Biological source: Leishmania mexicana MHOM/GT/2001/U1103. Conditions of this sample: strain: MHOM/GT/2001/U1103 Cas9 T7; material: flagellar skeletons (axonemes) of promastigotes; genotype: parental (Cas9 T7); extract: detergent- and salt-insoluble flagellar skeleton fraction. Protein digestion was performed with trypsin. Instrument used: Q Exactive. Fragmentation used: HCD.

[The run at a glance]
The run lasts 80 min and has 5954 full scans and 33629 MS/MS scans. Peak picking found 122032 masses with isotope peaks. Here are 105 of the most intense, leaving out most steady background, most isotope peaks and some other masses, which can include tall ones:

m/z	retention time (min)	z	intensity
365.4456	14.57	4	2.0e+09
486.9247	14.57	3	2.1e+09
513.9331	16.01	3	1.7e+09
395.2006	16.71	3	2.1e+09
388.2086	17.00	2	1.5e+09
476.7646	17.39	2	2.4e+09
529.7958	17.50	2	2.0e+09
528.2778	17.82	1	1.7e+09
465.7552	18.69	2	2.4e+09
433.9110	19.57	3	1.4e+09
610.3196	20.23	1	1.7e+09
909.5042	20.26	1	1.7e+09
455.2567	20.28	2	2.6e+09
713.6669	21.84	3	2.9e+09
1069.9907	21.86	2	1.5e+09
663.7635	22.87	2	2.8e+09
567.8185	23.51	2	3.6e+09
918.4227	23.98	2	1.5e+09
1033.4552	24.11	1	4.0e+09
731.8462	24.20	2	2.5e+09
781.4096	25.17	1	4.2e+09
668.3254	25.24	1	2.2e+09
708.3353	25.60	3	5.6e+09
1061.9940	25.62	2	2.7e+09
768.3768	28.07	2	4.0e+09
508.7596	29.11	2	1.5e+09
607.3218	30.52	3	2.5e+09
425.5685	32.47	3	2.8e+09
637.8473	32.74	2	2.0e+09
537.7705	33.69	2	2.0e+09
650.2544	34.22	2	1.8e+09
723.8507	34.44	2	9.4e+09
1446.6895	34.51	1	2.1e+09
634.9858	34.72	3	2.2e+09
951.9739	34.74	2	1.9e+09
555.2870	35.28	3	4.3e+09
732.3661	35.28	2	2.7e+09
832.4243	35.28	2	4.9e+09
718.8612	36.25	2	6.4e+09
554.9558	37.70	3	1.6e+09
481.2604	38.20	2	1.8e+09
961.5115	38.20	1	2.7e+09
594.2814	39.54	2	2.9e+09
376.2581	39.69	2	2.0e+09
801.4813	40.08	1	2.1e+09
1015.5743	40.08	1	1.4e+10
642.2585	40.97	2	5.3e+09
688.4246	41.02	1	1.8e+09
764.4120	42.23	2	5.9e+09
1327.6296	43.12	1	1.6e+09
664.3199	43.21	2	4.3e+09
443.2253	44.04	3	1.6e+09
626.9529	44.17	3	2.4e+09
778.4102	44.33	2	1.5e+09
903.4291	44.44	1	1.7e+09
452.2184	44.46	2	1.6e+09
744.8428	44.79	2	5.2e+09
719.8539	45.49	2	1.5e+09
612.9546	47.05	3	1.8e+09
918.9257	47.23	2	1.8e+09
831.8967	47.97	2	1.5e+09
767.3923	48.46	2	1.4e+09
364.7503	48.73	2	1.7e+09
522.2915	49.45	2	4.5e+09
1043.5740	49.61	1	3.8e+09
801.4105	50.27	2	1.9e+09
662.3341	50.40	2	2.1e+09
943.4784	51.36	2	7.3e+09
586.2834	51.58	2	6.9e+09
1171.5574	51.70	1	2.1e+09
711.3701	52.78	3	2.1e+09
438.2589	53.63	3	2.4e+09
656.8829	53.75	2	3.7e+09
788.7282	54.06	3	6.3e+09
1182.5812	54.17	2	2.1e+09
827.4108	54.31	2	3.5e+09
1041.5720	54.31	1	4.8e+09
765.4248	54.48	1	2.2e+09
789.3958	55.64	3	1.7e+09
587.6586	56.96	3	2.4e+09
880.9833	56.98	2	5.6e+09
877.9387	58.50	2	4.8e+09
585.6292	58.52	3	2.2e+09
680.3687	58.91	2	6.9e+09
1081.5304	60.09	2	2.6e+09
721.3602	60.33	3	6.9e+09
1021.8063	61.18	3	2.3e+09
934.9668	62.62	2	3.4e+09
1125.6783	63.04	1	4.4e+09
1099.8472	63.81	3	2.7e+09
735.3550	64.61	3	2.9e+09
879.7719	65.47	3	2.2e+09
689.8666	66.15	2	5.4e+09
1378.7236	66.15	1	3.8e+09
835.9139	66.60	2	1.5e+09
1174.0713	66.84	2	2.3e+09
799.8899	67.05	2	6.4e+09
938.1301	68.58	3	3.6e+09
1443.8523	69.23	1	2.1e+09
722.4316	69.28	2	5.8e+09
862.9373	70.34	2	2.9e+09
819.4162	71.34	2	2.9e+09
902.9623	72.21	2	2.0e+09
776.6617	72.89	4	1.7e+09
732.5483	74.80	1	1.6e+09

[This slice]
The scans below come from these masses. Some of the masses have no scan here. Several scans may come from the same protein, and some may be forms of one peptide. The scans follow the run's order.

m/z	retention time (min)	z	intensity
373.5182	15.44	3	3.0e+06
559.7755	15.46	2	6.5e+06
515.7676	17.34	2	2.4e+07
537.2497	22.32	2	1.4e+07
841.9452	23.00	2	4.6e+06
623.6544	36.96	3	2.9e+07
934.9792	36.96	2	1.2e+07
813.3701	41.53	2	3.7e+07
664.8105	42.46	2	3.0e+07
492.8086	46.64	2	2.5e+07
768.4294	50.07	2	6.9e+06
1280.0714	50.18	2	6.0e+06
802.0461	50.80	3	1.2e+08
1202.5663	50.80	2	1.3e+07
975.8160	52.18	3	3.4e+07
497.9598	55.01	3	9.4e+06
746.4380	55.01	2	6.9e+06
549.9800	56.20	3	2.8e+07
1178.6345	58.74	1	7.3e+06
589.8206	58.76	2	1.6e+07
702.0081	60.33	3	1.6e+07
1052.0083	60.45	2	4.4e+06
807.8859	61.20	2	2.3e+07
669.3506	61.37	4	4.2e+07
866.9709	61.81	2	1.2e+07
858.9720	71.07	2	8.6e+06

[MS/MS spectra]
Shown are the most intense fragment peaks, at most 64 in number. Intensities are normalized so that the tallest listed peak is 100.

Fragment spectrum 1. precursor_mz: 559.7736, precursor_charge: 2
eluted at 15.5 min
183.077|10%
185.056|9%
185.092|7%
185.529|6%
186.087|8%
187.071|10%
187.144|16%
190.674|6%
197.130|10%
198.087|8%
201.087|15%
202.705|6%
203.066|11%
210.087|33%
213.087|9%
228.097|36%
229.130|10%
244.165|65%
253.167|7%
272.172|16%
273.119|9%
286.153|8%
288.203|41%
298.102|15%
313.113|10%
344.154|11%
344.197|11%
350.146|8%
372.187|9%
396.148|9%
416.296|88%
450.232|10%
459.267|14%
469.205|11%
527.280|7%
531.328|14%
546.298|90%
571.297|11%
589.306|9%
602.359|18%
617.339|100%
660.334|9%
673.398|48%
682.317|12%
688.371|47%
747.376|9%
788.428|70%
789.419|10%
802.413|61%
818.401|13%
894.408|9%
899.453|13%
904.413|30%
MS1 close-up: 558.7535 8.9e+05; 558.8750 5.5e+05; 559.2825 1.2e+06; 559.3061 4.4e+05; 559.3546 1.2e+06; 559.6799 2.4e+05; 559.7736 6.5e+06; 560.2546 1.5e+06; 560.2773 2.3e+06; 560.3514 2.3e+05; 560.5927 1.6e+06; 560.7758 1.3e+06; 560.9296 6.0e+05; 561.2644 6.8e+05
Top candidate: DSQDAADLRK
How sure: 99%
Protein: Uncharacterized protein (LMXM_14_0080, E9APK2)
Fragment matches: {"416.296": "y3", "788.428": "y7", "673.398": "y6", "602.359": "y5", "531.328": "y4", "899.453": "y8-NH3", "203.066": "b2", "450.232": "y8-NH3^2", "313.113": "b3-H2O", "185.056": "b2-H2O"}

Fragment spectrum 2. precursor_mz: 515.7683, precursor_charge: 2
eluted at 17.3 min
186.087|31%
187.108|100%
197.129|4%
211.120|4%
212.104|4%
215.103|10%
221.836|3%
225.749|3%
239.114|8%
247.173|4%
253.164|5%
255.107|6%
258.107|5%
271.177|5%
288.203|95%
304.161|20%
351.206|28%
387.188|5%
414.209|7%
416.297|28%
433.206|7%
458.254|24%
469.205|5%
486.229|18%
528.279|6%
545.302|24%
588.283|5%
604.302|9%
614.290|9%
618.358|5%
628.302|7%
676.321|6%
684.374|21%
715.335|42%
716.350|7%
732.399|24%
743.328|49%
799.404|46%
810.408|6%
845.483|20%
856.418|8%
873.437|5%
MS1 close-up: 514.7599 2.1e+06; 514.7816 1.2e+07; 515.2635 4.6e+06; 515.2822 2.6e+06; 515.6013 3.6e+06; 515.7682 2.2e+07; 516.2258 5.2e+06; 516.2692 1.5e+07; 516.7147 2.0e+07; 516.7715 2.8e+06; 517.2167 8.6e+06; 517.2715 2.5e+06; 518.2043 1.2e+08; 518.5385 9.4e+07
Top candidate: DVDRQELR
How sure: 99%
Protein: Uncharacterized protein (LMXM_27_1950, E9AZ99)
Fragment matches: {"187.108": "a2", "288.203": "y2", "743.328": "b6", "799.404": "y6-NH3", "715.335": "a6", "351.206": "y5^2", "545.302": "y4", "458.254": "y7^2", "684.374": "y5-NH3", "486.229": "b4", "215.103": "b2", "614.290": "b5", "856.418": "b7", "414.209": "internal RQE", "528.279": "y4-NH3", "271.177": "y2-NH3", "258.107": "internal QE", "469.205": "b4-NH3"}

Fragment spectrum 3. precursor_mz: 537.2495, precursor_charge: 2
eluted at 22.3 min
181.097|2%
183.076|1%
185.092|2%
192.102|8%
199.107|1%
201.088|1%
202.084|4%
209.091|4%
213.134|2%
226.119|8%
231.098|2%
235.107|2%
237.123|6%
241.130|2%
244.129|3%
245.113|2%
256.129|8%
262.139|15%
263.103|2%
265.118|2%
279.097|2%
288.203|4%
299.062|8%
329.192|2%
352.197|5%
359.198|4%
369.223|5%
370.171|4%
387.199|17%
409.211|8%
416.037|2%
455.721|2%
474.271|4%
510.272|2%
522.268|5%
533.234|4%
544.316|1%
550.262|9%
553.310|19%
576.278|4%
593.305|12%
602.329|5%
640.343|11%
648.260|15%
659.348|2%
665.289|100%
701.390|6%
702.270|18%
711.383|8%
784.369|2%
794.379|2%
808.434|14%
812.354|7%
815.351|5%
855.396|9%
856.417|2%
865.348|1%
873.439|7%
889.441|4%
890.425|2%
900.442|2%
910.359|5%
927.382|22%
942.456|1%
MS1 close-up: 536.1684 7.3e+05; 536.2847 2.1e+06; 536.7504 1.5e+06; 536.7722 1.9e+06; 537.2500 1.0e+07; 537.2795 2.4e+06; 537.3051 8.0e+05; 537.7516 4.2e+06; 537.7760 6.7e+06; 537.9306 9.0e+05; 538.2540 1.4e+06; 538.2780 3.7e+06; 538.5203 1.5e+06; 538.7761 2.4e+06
Top candidate: RTEYDFDK
How sure: 99%
Protein: Uncharacterized protein (LMXM_14_0080, E9APK2)
Fragment matches: {"665.289": "b5", "927.382": "b7", "387.199": "b3", "262.139": "y2", "648.260": "b5-NH3", "550.262": "b4", "409.211": "y3", "812.354": "b6", "910.359": "b7-NH3", "522.268": "a4", "370.171": "b3-NH3", "533.234": "b4-NH3", "244.129": "y2-H2O", "263.103": "internal DF", "279.097": "internal YD", "235.107": "internal DF-CO", "241.130": "b2-NH3", "245.113": "y2-NH3", "231.098": "internal TE"}

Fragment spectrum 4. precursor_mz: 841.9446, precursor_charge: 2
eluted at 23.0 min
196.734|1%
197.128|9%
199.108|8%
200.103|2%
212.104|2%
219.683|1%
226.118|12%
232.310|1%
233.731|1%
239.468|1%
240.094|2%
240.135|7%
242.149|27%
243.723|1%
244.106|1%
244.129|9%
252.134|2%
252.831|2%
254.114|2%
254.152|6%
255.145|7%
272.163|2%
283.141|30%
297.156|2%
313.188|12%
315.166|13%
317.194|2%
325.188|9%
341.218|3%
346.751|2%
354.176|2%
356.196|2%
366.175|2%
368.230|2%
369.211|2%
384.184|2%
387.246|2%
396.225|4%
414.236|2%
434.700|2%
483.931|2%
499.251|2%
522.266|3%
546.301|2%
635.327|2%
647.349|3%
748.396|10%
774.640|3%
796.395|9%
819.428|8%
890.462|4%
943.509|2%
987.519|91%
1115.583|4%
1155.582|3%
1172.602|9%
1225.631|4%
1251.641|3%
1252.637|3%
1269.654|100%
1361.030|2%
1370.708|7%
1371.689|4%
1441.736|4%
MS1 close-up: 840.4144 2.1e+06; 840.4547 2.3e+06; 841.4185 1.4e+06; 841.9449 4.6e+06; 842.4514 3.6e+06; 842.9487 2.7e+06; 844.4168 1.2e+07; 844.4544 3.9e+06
Top candidate: AAVATPGQPAATTTQAAR
How sure: 99%
Protein: Uncharacterized protein (LMXM_33_2250, E9B511)
Fragment matches: {"1269.654": "y13", "987.519": "y10", "283.141": "internal PGQ", "242.149": "b3", "226.118": "internal QP", "313.188": "b4", "748.396": "y7", "244.129": "internal AAT", "1172.602": "y12", "819.428": "y8", "199.108": "internal TP", "1370.708": "y14", "240.135": "internal PAA", "254.152": "internal VAT-H2O", "1115.583": "y11", "396.225": "b5-H2O", "1441.736": "y15", "890.462": "y9", "647.349": "y6", "1252.637": "y13-NH3", "1251.641": "y13-H2O", "522.266": "internal PGQPAA", "1155.582": "y12-NH3", "414.236": "b5", "297.156": "internal QPA", "546.301": "y5", "354.176": "internal GQPA", "272.163": "internal VAT", "635.327": "y13^2", "369.211": "internal VATP", "317.194": "y3", "200.103": "internal QA"}

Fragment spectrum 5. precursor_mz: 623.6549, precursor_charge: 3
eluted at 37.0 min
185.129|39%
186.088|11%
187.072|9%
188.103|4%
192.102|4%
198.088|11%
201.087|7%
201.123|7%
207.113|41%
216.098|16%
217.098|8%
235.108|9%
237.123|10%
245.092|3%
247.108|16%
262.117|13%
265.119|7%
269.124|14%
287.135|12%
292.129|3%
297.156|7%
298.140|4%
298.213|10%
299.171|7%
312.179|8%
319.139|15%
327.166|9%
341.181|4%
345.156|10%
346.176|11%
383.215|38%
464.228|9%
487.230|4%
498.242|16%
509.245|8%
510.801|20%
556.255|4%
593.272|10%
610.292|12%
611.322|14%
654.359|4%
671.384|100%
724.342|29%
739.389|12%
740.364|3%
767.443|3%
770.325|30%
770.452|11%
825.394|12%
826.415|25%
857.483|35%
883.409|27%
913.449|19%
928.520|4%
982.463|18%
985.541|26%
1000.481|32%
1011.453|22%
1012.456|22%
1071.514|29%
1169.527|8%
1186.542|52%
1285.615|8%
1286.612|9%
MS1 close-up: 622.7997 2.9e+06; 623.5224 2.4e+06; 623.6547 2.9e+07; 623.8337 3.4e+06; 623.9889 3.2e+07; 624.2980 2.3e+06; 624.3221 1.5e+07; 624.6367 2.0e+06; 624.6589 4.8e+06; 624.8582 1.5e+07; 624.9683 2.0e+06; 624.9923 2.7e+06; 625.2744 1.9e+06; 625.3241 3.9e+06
Top candidate: AIIANTVDASSSQLDAHR
How sure: 99%
Protein: Uncharacterized protein (LMXM_10_0590, E9AN69)
Fragment matches: {"1186.542": "y11", "185.129": "b2", "383.215": "y3", "1000.481": "y9", "1071.514": "y10", "826.415": "y7", "913.449": "y8", "982.463": "y9-H2O", "498.242": "y4", "269.124": "internal ANT-H2O", "611.322": "y5", "287.135": "internal ANT", "739.389": "y6", "298.213": "b3", "1286.612": "y12 isotope", "1169.527": "y11-NH3", "312.179": "y2", "1285.615": "y12", "299.171": "internal IAN"}
Apparently also in the isolation window: FNGASVPASAIGR (2+, m/z 623.83): b2 262.117, b3 319.139, y7 671.384, y8 770.452, y9 857.483, y10 928.520, y11 985.541

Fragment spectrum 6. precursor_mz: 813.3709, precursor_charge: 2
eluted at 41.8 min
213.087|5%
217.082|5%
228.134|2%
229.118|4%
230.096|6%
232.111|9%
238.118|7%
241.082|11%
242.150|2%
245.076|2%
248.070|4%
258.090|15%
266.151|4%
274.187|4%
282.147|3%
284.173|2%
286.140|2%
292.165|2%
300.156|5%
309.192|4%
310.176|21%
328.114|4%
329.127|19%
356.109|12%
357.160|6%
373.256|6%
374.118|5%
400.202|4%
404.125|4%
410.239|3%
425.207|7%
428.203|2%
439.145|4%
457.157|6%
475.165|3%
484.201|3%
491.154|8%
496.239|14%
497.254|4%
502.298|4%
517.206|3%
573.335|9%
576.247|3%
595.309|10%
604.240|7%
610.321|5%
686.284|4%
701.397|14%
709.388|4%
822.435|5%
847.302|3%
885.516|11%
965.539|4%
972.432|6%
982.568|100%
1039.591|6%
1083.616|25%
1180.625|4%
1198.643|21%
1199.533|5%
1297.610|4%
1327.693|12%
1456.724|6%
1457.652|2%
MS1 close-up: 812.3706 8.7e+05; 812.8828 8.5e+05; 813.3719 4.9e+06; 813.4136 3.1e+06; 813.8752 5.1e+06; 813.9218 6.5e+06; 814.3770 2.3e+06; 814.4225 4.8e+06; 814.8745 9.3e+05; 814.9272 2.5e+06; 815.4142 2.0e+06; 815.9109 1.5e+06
Top candidate: APC(+57.02)VSC(+57.02)ENIVADYK
How sure: 99%
Protein: Uncharacterized protein (LMXM_27_1950, E9AZ99)
Fragment matches: {"310.176": "y2", "329.127": "b3", "496.239": "y4", "595.309": "y5", "425.207": "y3", "822.435": "y7", "1297.610": "y11", "1457.652": "y12", "292.165": "y2-H2O"}
Apparently also in the isolation window: AVEEDTPALQAEVVR (2+, m/z 813.92): y2 274.187, b3 300.156, y3 373.256, y4 502.298, y5 573.335, y6 701.397, y8 885.516, y9 982.568, y10 1083.616, y11 1198.643, y12 1327.693, y13 1456.724

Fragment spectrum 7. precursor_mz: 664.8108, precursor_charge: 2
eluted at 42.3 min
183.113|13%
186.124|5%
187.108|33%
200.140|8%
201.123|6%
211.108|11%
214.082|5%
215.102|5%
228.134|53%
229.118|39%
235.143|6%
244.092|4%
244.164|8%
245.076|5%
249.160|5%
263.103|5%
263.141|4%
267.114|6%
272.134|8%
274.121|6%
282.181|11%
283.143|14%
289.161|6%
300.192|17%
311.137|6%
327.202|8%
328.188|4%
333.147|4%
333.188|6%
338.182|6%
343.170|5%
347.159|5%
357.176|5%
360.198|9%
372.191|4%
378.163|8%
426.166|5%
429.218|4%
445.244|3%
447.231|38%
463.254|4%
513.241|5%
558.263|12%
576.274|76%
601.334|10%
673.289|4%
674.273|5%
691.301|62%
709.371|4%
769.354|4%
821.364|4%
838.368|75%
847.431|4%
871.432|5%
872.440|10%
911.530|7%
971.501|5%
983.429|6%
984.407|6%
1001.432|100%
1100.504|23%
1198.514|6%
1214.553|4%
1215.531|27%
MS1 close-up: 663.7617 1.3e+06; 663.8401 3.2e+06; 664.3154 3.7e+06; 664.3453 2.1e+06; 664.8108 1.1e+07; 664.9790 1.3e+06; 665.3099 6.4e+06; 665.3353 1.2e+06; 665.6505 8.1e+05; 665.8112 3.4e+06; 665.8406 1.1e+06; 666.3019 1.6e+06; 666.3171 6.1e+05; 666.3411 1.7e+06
Top candidate: unknown

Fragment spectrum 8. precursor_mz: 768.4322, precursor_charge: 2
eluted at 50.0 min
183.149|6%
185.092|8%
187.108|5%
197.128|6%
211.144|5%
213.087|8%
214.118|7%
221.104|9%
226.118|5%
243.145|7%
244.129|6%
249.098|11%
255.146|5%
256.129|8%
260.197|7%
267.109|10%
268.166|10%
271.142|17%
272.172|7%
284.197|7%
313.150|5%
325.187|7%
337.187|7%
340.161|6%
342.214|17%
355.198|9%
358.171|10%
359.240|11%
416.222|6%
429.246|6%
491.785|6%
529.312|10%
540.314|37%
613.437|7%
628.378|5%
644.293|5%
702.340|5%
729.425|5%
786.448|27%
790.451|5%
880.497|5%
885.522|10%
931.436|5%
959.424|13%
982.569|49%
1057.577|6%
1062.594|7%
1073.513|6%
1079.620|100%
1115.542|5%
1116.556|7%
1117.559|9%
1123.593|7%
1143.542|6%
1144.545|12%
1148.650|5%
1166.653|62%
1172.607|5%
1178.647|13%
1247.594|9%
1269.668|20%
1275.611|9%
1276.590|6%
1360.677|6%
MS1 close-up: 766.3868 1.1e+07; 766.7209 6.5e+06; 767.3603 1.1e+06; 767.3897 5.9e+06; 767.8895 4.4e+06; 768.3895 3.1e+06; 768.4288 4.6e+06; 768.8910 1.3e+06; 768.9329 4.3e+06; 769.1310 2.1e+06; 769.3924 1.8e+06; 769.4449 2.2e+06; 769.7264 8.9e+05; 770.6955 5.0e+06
Top candidate: GGVGVSPPVGTVLGSPR
How sure: 99%
Protein: Uncharacterized protein (LMXM_33_2250, E9B511)
Fragment matches: {"1079.620": "y11", "1166.653": "y12", "982.569": "y10", "540.314": "y11^2", "786.448": "y8", "271.142": "b4", "885.522": "y9", "529.312": "y5", "355.198": "internal PVGT", "185.092": "internal SP", "1062.594": "y11-NH3", "214.118": "b3", "243.145": "a4", "272.172": "y2", "244.129": "internal GVS", "416.222": "y4", "197.128": "internal PV", "491.785": "y10^2", "628.378": "y6", "255.146": "y2-NH3", "1148.650": "y12-H2O", "729.425": "y7", "226.118": "internal GVS-H2O", "187.108": "internal VS"}

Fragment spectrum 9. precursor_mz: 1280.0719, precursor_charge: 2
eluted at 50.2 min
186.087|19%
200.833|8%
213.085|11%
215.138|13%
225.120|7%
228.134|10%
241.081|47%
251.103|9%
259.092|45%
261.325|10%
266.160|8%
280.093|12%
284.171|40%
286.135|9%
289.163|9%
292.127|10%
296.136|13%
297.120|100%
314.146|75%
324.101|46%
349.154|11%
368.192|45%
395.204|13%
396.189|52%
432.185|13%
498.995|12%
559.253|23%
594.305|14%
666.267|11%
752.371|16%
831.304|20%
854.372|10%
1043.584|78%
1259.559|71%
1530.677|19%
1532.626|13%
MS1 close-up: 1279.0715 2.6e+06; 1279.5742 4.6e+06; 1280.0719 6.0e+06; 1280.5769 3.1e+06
Top candidate: no reliable match

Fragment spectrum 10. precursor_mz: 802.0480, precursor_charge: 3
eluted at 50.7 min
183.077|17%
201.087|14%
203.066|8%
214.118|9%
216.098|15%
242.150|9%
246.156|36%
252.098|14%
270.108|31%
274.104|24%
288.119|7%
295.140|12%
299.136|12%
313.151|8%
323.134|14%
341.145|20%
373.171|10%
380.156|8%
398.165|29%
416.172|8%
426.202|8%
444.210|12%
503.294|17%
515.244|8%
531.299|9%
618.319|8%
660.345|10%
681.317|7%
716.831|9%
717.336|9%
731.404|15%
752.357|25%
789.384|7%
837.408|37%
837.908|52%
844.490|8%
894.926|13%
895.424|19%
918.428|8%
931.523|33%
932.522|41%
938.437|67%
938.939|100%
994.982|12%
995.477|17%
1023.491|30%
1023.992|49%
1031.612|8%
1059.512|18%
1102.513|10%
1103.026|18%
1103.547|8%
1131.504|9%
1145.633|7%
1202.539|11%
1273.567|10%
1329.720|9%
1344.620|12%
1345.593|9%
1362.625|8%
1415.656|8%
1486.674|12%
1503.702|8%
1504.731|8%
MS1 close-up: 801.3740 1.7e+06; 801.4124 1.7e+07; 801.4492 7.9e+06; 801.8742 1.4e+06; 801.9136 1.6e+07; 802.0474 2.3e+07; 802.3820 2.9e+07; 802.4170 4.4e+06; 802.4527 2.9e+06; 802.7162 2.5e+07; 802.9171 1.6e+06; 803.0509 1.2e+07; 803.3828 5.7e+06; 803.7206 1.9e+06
Top candidate: EASAGISDAVAAAAATEEEEREAR
How sure: 99%
Protein: Uncharacterized protein (LMXM_27_1950, E9AZ99)
Fragment matches: {"938.939": "y18^2 isotope", "938.437": "y18^2", "837.908": "y16^2 isotope", "1023.992": "y20^2 isotope", "837.408": "y16^2", "246.156": "y2", "270.108": "b3-H2O", "1023.491": "y20^2", "398.165": "b5-H2O", "752.357": "y14^2", "341.145": "b4-H2O", "895.424": "y17^2 isotope", "183.077": "b2-H2O", "995.477": "y19^2 isotope", "216.098": "internal SAG", "201.087": "b2", "894.926": "y17^2", "994.982": "y19^2", "1202.539": "y10-NH3", "1273.567": "y11-NH3", "373.171": "internal GISD", "660.345": "y5", "214.118": "internal AAA", "717.336": "y13^2 isotope", "531.299": "y4", "716.831": "y13^2", "242.150": "internal AGI", "203.066": "internal SD", "918.428": "y7", "1503.702": "y14", "681.317": "y12^2", "789.384": "y6", "288.119": "b3"}
Apparently also in the isolation window: SADPSNVSILDQSLR (2+, m/z 801.41): b3 274.104, y4 503.294, y5 618.319, y6 731.404, y7 844.490, y8 931.523

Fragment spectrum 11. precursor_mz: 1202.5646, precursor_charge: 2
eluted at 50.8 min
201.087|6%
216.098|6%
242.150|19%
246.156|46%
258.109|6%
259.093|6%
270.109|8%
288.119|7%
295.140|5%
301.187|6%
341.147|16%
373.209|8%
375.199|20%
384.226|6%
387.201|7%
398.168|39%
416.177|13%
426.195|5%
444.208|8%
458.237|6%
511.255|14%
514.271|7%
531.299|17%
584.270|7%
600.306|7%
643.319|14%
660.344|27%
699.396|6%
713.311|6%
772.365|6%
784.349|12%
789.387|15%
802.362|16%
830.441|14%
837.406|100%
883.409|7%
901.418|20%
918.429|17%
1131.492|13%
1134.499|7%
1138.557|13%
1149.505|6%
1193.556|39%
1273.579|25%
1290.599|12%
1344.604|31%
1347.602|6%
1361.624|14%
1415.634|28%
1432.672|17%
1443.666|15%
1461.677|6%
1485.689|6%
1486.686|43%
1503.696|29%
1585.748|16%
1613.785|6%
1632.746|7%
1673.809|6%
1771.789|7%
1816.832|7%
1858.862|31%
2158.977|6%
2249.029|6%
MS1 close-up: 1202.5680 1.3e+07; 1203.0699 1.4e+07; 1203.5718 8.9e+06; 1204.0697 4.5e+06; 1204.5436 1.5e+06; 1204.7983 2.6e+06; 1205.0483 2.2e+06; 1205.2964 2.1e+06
The same neutral mass as scan 10, in a different charge state and at about the same time. Shared peaks include scan 10's b3, y2, y4, y5, y6, y7, y14 and y16^2.
Top candidate: EASAGISDAVAAAAATEEEEREAR
How sure: 99%
Protein: Uncharacterized protein (LMXM_27_1950, E9AZ99)
Fragment matches: {"837.406": "y16^2", "246.156": "y2", "1486.686": "b17", "398.168": "b5-H2O", "1193.556": "parent-H2O^2", "1858.862": "y18-NH3", "1344.604": "y12-NH3", "1503.696": "y14", "1415.634": "y13-NH3", "660.344": "y5", "1273.579": "y11-NH3", "375.199": "y3", "901.418": "b10", "242.150": "internal AGI", "918.429": "y7", "1432.672": "y13", "531.299": "y4", "802.362": "b9", "341.147": "b4-H2O", "1585.748": "y15-NH3", "789.387": "y6", "1361.624": "y12", "643.319": "y5-NH3", "511.255": "b6-H2O", "416.177": "b5", "1131.492": "y9-NH3", "784.349": "b9-H2O", "1290.599": "y11", "270.109": "b3-H2O", "1771.789": "y17-NH3", "288.119": "b3", "514.271": "y4-NH3", "883.409": "b10-H2O", "216.098": "internal SAG", "713.311": "b8-H2O", "1485.689": "y14-H2O", "772.365": "y6-NH3", "201.087": "b2", "2158.977": "b22", "1673.809": "y16", "259.093": "internal EE"}

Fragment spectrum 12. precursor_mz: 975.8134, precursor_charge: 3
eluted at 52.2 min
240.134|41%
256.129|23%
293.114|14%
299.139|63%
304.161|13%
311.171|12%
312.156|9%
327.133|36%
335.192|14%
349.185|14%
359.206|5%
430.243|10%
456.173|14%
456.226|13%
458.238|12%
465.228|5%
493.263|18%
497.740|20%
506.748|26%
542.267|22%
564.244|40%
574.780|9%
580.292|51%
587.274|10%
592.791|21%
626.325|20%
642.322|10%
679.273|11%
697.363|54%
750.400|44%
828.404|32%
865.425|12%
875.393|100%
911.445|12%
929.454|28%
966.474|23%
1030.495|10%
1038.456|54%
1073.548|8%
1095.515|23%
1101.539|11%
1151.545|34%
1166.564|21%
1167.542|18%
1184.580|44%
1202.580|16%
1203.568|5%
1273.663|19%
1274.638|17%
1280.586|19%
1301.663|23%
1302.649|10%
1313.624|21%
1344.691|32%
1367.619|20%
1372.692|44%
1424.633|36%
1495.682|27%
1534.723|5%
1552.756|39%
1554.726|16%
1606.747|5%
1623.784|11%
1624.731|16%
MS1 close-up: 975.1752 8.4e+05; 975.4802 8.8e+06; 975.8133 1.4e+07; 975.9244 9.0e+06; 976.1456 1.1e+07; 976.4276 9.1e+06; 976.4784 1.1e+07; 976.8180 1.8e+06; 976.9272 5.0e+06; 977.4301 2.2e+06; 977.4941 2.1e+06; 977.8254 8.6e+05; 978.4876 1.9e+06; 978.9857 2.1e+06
Top candidate: REPTAAAMTTATVAPAAFAETDGISGTSTK selected as M+1
How sure: 99%
Protein: Uncharacterized protein (LMXM_27_1950, E9AZ99)
Fragment matches: {"697.363": "b7", "580.292": "y6", "1184.580": "b12-H2O", "1372.692": "b14", "750.400": "y8", "240.134": "internal APA", "1552.756": "y16", "1344.691": "a14", "828.404": "b8", "929.454": "b9", "506.748": "b10-H2O^2", "1301.663": "b13", "1095.515": "y11", "966.474": "y10", "542.267": "b11-H2O^2", "1166.564": "y12", "1313.624": "y13", "592.791": "b12-H2O^2", "1367.619": "y14-NH3", "626.325": "b6", "1273.663": "a13", "493.263": "y5", "1202.580": "b12", "335.192": "y3", "349.185": "b7^2", "456.226": "b9-H2O^2", "458.238": "internal PAAFA", "865.425": "y9", "911.445": "b9-H2O", "311.171": "internal APAA", "1101.539": "b11", "1623.784": "y17", "1030.495": "b10", "642.322": "b13-H2O^2", "574.780": "y12-H2O^2", "1073.548": "a11", "1534.723": "y16-H2O", "1606.747": "y17-NH3", "465.228": "b9^2"}

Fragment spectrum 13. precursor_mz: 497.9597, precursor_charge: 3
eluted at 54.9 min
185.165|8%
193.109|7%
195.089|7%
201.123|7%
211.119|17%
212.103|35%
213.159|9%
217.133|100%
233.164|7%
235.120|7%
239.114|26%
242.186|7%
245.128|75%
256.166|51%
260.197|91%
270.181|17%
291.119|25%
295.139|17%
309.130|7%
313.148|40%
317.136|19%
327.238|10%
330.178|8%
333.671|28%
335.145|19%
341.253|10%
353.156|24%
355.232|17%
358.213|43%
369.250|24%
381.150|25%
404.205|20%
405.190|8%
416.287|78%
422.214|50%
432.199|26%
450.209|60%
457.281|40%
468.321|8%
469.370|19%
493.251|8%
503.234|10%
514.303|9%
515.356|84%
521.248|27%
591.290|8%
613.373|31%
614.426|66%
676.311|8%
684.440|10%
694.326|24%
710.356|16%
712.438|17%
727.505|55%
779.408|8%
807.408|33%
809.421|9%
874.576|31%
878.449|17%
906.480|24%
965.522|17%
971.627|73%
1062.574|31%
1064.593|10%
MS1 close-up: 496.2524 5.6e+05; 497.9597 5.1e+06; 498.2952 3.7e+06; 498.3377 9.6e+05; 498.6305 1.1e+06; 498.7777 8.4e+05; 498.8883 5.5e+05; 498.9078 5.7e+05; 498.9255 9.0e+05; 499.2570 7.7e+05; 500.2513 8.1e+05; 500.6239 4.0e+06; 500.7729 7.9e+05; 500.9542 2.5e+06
Top candidate: APNTHPFIVVGVLK
How sure: 99%
Protein: Uncharacterized protein (LMXM_14_0080, E9APK2)
Fragment matches: {"260.197": "y2", "515.356": "y5", "416.287": "y4", "971.627": "y9", "614.426": "y6", "450.209": "internal PNTH", "727.505": "y7", "256.166": "internal VVG", "358.213": "internal PFI", "457.281": "internal PFIV", "313.148": "internal PNT", "613.373": "internal PFIVVG", "874.576": "y8", "521.248": "b5", "694.326": "internal PNTHPF", "369.250": "internal IVVG", "353.156": "internal NTH", "335.145": "internal NTH-H2O", "878.449": "b8", "270.181": "internal GVL", "295.139": "internal PNT-H2O", "355.232": "internal VVGV", "341.253": "y3-H2O", "503.234": "b5-H2O", "493.251": "a5", "242.186": "y2-H2O"}

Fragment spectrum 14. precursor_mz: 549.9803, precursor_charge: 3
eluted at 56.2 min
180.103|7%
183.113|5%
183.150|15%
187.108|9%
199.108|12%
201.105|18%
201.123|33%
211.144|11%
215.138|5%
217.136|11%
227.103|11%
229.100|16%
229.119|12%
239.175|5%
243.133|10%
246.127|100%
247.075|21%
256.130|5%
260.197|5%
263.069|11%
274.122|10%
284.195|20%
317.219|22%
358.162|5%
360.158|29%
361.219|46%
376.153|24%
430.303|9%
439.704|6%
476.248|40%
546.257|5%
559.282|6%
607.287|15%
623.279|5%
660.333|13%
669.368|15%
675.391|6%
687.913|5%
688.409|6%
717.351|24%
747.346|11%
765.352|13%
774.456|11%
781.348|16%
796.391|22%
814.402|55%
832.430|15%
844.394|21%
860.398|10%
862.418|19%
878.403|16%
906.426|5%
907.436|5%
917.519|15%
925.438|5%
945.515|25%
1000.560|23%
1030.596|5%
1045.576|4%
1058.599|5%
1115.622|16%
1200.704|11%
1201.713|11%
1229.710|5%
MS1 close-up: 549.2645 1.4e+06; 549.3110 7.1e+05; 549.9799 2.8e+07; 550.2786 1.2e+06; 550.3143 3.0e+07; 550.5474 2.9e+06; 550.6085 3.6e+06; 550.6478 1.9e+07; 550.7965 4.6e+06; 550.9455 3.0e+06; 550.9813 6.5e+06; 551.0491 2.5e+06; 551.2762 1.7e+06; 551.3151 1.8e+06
Top candidate: C(+57.02)IAALRQEYLLGLK
How sure: 50%
Not ruled out: something unlisted, probability 50%
Protein: Uncharacterized protein (LMXM_27_1950, E9AZ99), if the peptide is right
Fragment matches: {"246.127": "a2", "317.219": "y3", "274.122": "b2", "430.303": "y4", "688.409": "y12^2 isotope", "260.197": "y2", "687.913": "y12^2"}

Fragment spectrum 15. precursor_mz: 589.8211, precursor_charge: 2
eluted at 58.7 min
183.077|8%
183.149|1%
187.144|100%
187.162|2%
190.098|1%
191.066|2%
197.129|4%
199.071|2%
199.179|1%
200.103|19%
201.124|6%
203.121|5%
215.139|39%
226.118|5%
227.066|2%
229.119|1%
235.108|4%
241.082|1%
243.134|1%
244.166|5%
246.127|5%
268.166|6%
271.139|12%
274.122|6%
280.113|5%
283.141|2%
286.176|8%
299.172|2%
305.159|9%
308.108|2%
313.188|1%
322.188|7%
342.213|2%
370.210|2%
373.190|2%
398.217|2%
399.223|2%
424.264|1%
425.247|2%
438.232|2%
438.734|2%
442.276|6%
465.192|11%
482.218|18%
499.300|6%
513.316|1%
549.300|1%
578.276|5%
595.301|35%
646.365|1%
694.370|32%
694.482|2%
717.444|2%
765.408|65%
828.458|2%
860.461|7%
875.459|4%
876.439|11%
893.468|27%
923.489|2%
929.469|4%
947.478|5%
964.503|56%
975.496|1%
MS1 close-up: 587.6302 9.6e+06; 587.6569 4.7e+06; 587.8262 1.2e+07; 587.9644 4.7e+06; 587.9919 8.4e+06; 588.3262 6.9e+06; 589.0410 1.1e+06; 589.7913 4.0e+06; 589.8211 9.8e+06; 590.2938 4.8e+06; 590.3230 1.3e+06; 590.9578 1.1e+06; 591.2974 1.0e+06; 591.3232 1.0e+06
Top candidate: TLAQAVLC(+57.02)FR
How sure: 99%
Protein: Uncharacterized protein (LMXM_27_1950, E9AZ99)
Fragment matches: {"187.144": "a2", "765.408": "y6", "964.503": "y8", "215.139": "b2", "595.301": "y4", "694.370": "y5", "893.468": "y7", "200.103": "internal AQ", "482.218": "y3", "271.139": "internal AQA", "876.439": "y7-NH3", "465.192": "y3-NH3", "305.159": "y2-NH3", "286.176": "b3", "322.188": "y2", "268.166": "b3-H2O", "274.122": "internal LC(+57.02)", "947.478": "y8-NH3", "280.113": "internal C(+57.02)F-CO", "246.127": "internal LC(+57.02)-CO", "578.276": "y4-NH3", "197.129": "b2-H2O", "370.210": "internal AQAV", "299.172": "internal QAV", "373.190": "internal VLC(+57.02)", "308.108": "internal C(+57.02)F", "313.188": "internal LAQ"}

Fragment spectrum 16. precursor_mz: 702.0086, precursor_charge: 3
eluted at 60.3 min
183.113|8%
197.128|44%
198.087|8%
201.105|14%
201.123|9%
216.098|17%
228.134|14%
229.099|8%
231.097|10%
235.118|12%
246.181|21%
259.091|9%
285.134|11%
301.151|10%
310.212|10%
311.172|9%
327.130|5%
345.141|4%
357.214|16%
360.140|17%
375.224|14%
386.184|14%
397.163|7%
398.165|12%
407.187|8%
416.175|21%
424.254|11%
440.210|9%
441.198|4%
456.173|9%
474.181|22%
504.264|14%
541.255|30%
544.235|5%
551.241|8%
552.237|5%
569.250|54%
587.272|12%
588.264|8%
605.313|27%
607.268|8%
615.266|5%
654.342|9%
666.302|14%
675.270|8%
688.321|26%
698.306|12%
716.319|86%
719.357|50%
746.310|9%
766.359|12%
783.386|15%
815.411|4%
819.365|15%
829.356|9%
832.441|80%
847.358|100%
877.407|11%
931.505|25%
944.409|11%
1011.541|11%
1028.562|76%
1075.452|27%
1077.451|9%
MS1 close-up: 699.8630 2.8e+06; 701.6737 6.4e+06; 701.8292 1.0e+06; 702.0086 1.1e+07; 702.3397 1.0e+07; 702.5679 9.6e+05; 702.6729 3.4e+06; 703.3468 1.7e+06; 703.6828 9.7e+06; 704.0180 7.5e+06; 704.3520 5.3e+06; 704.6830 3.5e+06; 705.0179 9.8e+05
Top candidate: TAQMHFMPMPVLNTEEVK selected as M+1
How sure: 99%
Protein: Uncharacterized protein (LMXM_27_1950, E9AZ99)
Fragment matches: {"847.358": "b7", "716.319": "b6", "832.441": "y7", "1028.562": "y9", "569.250": "b5", "719.357": "y6", "197.128": "internal PV", "541.255": "a5", "605.313": "y5", "1075.452": "b9", "688.321": "a6", "931.505": "y8", "474.181": "internal NTEE", "416.175": "internal MHF", "246.181": "y2", "360.140": "internal MPM", "216.098": "internal NT", "357.214": "y3-H2O", "819.365": "a7", "504.264": "y4", "228.134": "internal LN", "375.224": "y3", "201.105": "internal MP-CO", "698.306": "b6-H2O", "944.409": "b8", "285.134": "internal HF", "424.254": "internal PVLN", "1011.541": "y9-NH3", "310.212": "internal PVL", "231.097": "internal TE", "301.151": "b3", "259.091": "internal EE", "654.342": "internal PVLNTE", "829.356": "b7-H2O", "551.241": "b5-H2O", "229.099": "internal MP", "198.087": "internal NT-H2O", "397.163": "internal QMH", "327.130": "internal NTE-H2O", "544.235": "internal QMHF", "815.411": "y7-NH3", "345.141": "internal NTE"}

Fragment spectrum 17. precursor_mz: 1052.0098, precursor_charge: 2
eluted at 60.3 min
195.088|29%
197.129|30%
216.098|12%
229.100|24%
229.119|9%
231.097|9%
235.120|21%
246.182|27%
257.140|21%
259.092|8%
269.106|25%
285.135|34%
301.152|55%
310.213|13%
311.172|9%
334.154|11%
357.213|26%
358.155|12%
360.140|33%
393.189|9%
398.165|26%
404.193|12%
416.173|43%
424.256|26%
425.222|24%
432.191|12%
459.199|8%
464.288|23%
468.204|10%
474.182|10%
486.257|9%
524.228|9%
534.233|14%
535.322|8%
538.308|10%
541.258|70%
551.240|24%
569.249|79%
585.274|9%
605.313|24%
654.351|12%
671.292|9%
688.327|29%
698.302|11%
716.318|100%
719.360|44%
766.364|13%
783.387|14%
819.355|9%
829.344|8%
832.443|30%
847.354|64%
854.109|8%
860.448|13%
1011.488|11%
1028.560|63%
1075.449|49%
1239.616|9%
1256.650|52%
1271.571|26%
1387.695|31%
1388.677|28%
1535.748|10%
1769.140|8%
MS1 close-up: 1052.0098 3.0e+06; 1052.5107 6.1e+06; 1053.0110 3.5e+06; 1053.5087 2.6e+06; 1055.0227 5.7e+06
Top candidate: TAQMHFMPMPVLNTEEVK
How sure: 99%
Protein: Uncharacterized protein (LMXM_27_1950, E9AZ99)
Fragment matches: {"716.318": "b6", "569.249": "b5", "541.258": "a5", "847.354": "b7", "1028.560": "y9", "301.152": "b3", "1256.650": "y11", "1075.449": "b9", "719.360": "y6", "416.173": "internal MHF", "285.135": "internal HF", "360.140": "internal MPM", "1387.695": "y12", "197.129": "internal PV", "832.443": "y7", "688.327": "a6", "246.182": "y2", "1271.571": "b11", "424.256": "internal PVLN", "357.213": "y3-H2O", "269.106": "internal MH", "551.240": "b5-H2O", "605.313": "y5", "229.100": "internal MP", "425.222": "internal PMPV", "257.140": "internal HF-CO", "310.213": "internal PVL", "216.098": "internal NT", "432.191": "b4", "404.193": "a4", "698.302": "b6-H2O", "538.308": "internal PMPVL", "468.204": "internal AQMH", "474.182": "internal NTEE", "231.097": "internal TE", "1239.616": "y11-NH3", "229.119": "internal EV", "486.257": "y4-H2O", "829.344": "b7-H2O", "259.092": "internal EE"}

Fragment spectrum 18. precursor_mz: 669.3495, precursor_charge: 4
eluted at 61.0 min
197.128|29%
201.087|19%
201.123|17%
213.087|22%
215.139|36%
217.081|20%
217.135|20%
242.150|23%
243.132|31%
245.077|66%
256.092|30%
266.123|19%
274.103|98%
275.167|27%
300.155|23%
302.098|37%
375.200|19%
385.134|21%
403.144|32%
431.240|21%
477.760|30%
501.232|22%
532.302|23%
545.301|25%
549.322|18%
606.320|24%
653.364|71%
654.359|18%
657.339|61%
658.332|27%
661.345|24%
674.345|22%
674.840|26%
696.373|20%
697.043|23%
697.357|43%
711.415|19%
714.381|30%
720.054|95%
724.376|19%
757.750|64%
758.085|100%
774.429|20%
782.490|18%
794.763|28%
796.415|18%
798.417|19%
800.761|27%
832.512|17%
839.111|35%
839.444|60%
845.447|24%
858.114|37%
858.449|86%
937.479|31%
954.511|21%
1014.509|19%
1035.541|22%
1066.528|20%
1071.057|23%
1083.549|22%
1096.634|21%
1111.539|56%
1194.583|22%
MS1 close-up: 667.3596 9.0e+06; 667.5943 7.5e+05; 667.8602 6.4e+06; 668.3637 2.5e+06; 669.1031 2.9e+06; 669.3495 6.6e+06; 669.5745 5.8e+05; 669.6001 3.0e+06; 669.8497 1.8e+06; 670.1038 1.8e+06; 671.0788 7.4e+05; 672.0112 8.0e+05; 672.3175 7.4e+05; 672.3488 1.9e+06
Top candidate: GAKDEPVVNALGIEVAPDELPEHFK
How sure: 90%
Not ruled out: TGDELAELRLQVHQEYLEAFRR selected as M+1, probability 5%
Another sequence also explains some of the peaks.
Protein: Uncharacterized protein (LMXM_33_2250, E9B511)
Fragment matches, assuming the first: {"657.339": "y5", "1111.539": "y9", "697.357": "b7", "501.232": "b5", "431.240": "y3", "1014.509": "y8", "796.415": "b8"}

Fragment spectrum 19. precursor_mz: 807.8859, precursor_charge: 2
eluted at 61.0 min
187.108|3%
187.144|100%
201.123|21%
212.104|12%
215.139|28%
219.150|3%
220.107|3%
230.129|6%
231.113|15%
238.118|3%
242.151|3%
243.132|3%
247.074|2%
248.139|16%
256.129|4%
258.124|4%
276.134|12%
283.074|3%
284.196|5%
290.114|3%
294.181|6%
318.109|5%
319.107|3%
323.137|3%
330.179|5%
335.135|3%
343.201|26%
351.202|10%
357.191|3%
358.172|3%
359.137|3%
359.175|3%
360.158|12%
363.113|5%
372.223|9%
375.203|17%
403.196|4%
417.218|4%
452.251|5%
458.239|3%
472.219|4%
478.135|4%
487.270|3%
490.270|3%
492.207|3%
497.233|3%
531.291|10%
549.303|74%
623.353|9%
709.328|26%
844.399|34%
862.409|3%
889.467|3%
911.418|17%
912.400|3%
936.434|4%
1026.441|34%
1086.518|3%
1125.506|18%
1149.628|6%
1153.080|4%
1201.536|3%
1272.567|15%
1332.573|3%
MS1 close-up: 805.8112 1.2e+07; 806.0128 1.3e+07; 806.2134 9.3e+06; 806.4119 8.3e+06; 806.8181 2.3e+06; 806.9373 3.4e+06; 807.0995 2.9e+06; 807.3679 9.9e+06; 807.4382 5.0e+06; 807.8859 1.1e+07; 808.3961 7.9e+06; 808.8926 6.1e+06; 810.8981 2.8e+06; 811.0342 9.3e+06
Top candidate: unassigned

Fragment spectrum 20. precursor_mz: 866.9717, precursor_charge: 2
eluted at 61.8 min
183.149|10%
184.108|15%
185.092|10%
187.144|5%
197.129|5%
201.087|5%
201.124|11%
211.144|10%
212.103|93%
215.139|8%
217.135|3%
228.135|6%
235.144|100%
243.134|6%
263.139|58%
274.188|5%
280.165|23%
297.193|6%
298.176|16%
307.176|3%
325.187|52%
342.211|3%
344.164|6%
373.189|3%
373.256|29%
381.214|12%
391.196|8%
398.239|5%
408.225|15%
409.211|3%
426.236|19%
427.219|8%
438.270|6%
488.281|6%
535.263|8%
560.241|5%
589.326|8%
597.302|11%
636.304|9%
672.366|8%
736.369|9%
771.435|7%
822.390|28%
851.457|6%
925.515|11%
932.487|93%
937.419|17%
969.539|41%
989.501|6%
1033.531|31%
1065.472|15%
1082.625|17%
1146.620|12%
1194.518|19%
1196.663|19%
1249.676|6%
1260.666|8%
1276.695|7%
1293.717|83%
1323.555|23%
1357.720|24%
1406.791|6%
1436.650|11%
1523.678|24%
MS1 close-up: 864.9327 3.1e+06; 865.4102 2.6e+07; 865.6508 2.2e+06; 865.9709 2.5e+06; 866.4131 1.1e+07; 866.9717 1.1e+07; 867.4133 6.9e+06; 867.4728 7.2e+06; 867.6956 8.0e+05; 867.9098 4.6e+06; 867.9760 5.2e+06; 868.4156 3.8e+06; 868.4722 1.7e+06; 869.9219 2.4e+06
Top candidate: YVLPNLTPVM(+15.99)TDVVR
How sure: 99%
Protein: Uncharacterized protein (LMXM_27_1950, E9AZ99)
Fragment matches: {"235.144": "a2", "932.487": "y8", "1293.717": "y12-CH4SO", "263.139": "b2", "325.187": "internal LPN", "969.539": "y9-CH4SO", "1033.531": "y9", "373.256": "y3", "1357.720": "y12", "426.236": "internal PNLT", "1196.663": "y11-CH4SO", "1082.625": "y10-CH4SO", "1146.620": "y10", "736.369": "y6", "589.326": "y5", "1260.666": "y11", "672.366": "y6-CH4SO", "771.435": "y7-CH4SO", "344.164": "internal PVM(+15.99)", "488.281": "y4", "438.270": "internal LPNL", "560.241": "internal PVM(+15.99)TD", "274.188": "y2", "409.211": "y7-H2O^2"}
Apparently also in the isolation window: LPSLEEQDWTSSWR (2+, m/z 867.41): b2 211.144, b3 298.176, y4 535.263, y6 822.390, y7 937.419, y8 1065.472, y9 1194.518, y10 1323.555, y11 1436.650, y12 1523.678

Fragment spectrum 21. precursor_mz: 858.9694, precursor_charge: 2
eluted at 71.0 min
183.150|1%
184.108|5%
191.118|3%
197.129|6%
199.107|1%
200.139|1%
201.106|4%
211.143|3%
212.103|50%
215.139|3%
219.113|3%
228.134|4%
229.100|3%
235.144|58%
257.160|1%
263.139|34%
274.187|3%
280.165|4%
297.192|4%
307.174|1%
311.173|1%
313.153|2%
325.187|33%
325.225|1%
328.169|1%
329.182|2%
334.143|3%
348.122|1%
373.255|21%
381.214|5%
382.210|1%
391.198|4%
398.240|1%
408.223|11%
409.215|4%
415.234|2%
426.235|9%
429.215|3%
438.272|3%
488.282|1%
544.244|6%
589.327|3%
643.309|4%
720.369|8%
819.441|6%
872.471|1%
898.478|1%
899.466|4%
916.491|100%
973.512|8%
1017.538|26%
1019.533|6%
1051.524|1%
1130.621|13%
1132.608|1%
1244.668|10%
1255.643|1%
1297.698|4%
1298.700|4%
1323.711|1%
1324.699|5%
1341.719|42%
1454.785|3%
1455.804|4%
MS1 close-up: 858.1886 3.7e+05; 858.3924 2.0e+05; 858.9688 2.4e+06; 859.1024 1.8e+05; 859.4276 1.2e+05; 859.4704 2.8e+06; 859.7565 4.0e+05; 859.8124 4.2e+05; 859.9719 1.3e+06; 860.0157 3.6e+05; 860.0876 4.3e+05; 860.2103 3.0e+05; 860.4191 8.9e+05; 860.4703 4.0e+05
Against scan 20, this peptide measures about 16.00 Da lighter. Shared peaks include scan 20's b2, y2, y3, y4 and y5. Shifted by that mass: scan 20's y6 to 720.369, y8 to 916.491, y9 to 1017.538, y10 to 1130.621, y11 to 1244.668.
Top candidate: YVLPNLTPVMTDVVR
How sure: 99%
Protein: Uncharacterized protein (LMXM_27_1950, E9AZ99)
Fragment matches: {"916.491": "y8", "235.144": "a2", "212.103": "internal PN", "1341.719": "y12", "263.139": "b2", "325.187": "internal LPN", "1017.538": "y9", "373.255": "y3", "1130.621": "y10", "1244.668": "y11", "426.235": "internal PNLT", "720.369": "y6", "544.244": "internal PVMTD", "197.129": "internal PV", "819.441": "y7", "1324.699": "y12-NH3", "184.108": "internal PN-CO", "899.466": "y8-NH3", "643.309": "internal PVMTDV", "228.134": "internal NL", "215.139": "internal LT", "589.327": "y5", "429.215": "internal TPVM", "438.272": "internal LPNL", "274.187": "y2", "211.143": "internal LP", "329.182": "internal NLT", "488.282": "y4", "1323.711": "y12-H2O", "200.139": "internal NL-CO", "183.150": "internal LP-CO", "311.173": "internal NLT-H2O", "199.107": "internal TP", "257.160": "y2-NH3", "328.169": "internal PVM", "348.122": "internal MTD", "898.478": "y8-H2O"}

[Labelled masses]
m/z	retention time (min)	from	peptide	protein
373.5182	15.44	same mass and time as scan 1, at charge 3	DSQDAADLRK	Uncharacterized protein (E9APK2)
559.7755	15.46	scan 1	DSQDAADLRK	Uncharacterized protein (E9APK2)
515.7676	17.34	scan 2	DVDRQELR	Uncharacterized protein (E9AZ99)
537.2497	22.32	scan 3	RTEYDFDK	Uncharacterized protein (E9APK2)
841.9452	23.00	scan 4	AAVATPGQPAATTTQAAR	Uncharacterized protein (E9B511)
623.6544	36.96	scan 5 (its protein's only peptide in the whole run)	AIIANTVDASSSQLDAHR	Uncharacterized protein (E9AN69) (rests on one peptide)
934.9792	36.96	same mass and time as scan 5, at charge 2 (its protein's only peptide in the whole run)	AIIANTVDASSSQLDAHR	Uncharacterized protein (E9AN69) (rests on one peptide)
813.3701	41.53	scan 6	APC(+57.02)VSC(+57.02)ENIVADYK	Uncharacterized protein (E9AZ99)
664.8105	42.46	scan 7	no label	-
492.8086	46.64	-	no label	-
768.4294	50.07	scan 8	GGVGVSPPVGTVLGSPR	Uncharacterized protein (E9B511)
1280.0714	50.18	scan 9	no label	-
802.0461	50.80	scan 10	EASAGISDAVAAAAATEEEEREAR	Uncharacterized protein (E9AZ99)
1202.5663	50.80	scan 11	EASAGISDAVAAAAATEEEEREAR	Uncharacterized protein (E9AZ99)
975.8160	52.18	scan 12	REPTAAAMTTATVAPAAFAETDGISGTSTK selected as M+1	Uncharacterized protein (E9AZ99)
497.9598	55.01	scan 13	APNTHPFIVVGVLK	Uncharacterized protein (E9APK2)
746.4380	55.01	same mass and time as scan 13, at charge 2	APNTHPFIVVGVLK	Uncharacterized protein (E9APK2)
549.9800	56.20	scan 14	C(+57.02)IAALRQEYLLGLK (uncertain)	Uncharacterized protein (E9AZ99), if the peptide is right
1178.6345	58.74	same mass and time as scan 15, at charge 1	TLAQAVLC(+57.02)FR	Uncharacterized protein (E9AZ99)
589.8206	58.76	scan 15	TLAQAVLC(+57.02)FR	Uncharacterized protein (E9AZ99)
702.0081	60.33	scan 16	TAQMHFMPMPVLNTEEVK selected as M+1	Uncharacterized protein (E9AZ99)
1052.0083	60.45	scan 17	TAQMHFMPMPVLNTEEVK	Uncharacterized protein (E9AZ99)
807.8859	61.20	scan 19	no label	-
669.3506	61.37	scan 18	GAKDEPVVNALGIEVAPDELPEHFK	Uncharacterized protein (E9B511)
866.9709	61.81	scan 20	YVLPNLTPVM(+15.99)TDVVR	Uncharacterized protein (E9AZ99)
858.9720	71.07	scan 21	YVLPNLTPVMTDVVR	Uncharacterized protein (E9AZ99)

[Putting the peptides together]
- Scans 1, 3 and 13: 3 peptides of Uncharacterized protein (LMXM_14_0080, E9APK2). These scans cover residues 52-59, 238-251 and 260-269 of its 278 residues.
- Scans 2, 6, 10, 11, 12, 15, 16, 17, 20 and 21: 7 peptides of Uncharacterized protein (LMXM_27_1950, E9AZ99). These scans cover residues 544-557, 792-799, 956-965, 1222-1239, 1354-1383, 1415-1438 and 1484-1498 of its 1521 residues. Scan 14 may belong here too.
- Scans 4, 8 and 18: 3 peptides of Uncharacterized protein (LMXM_33_2250, E9B511). These scans cover residues 704-728, 972-989 and 1843-1859 of its 1950 residues.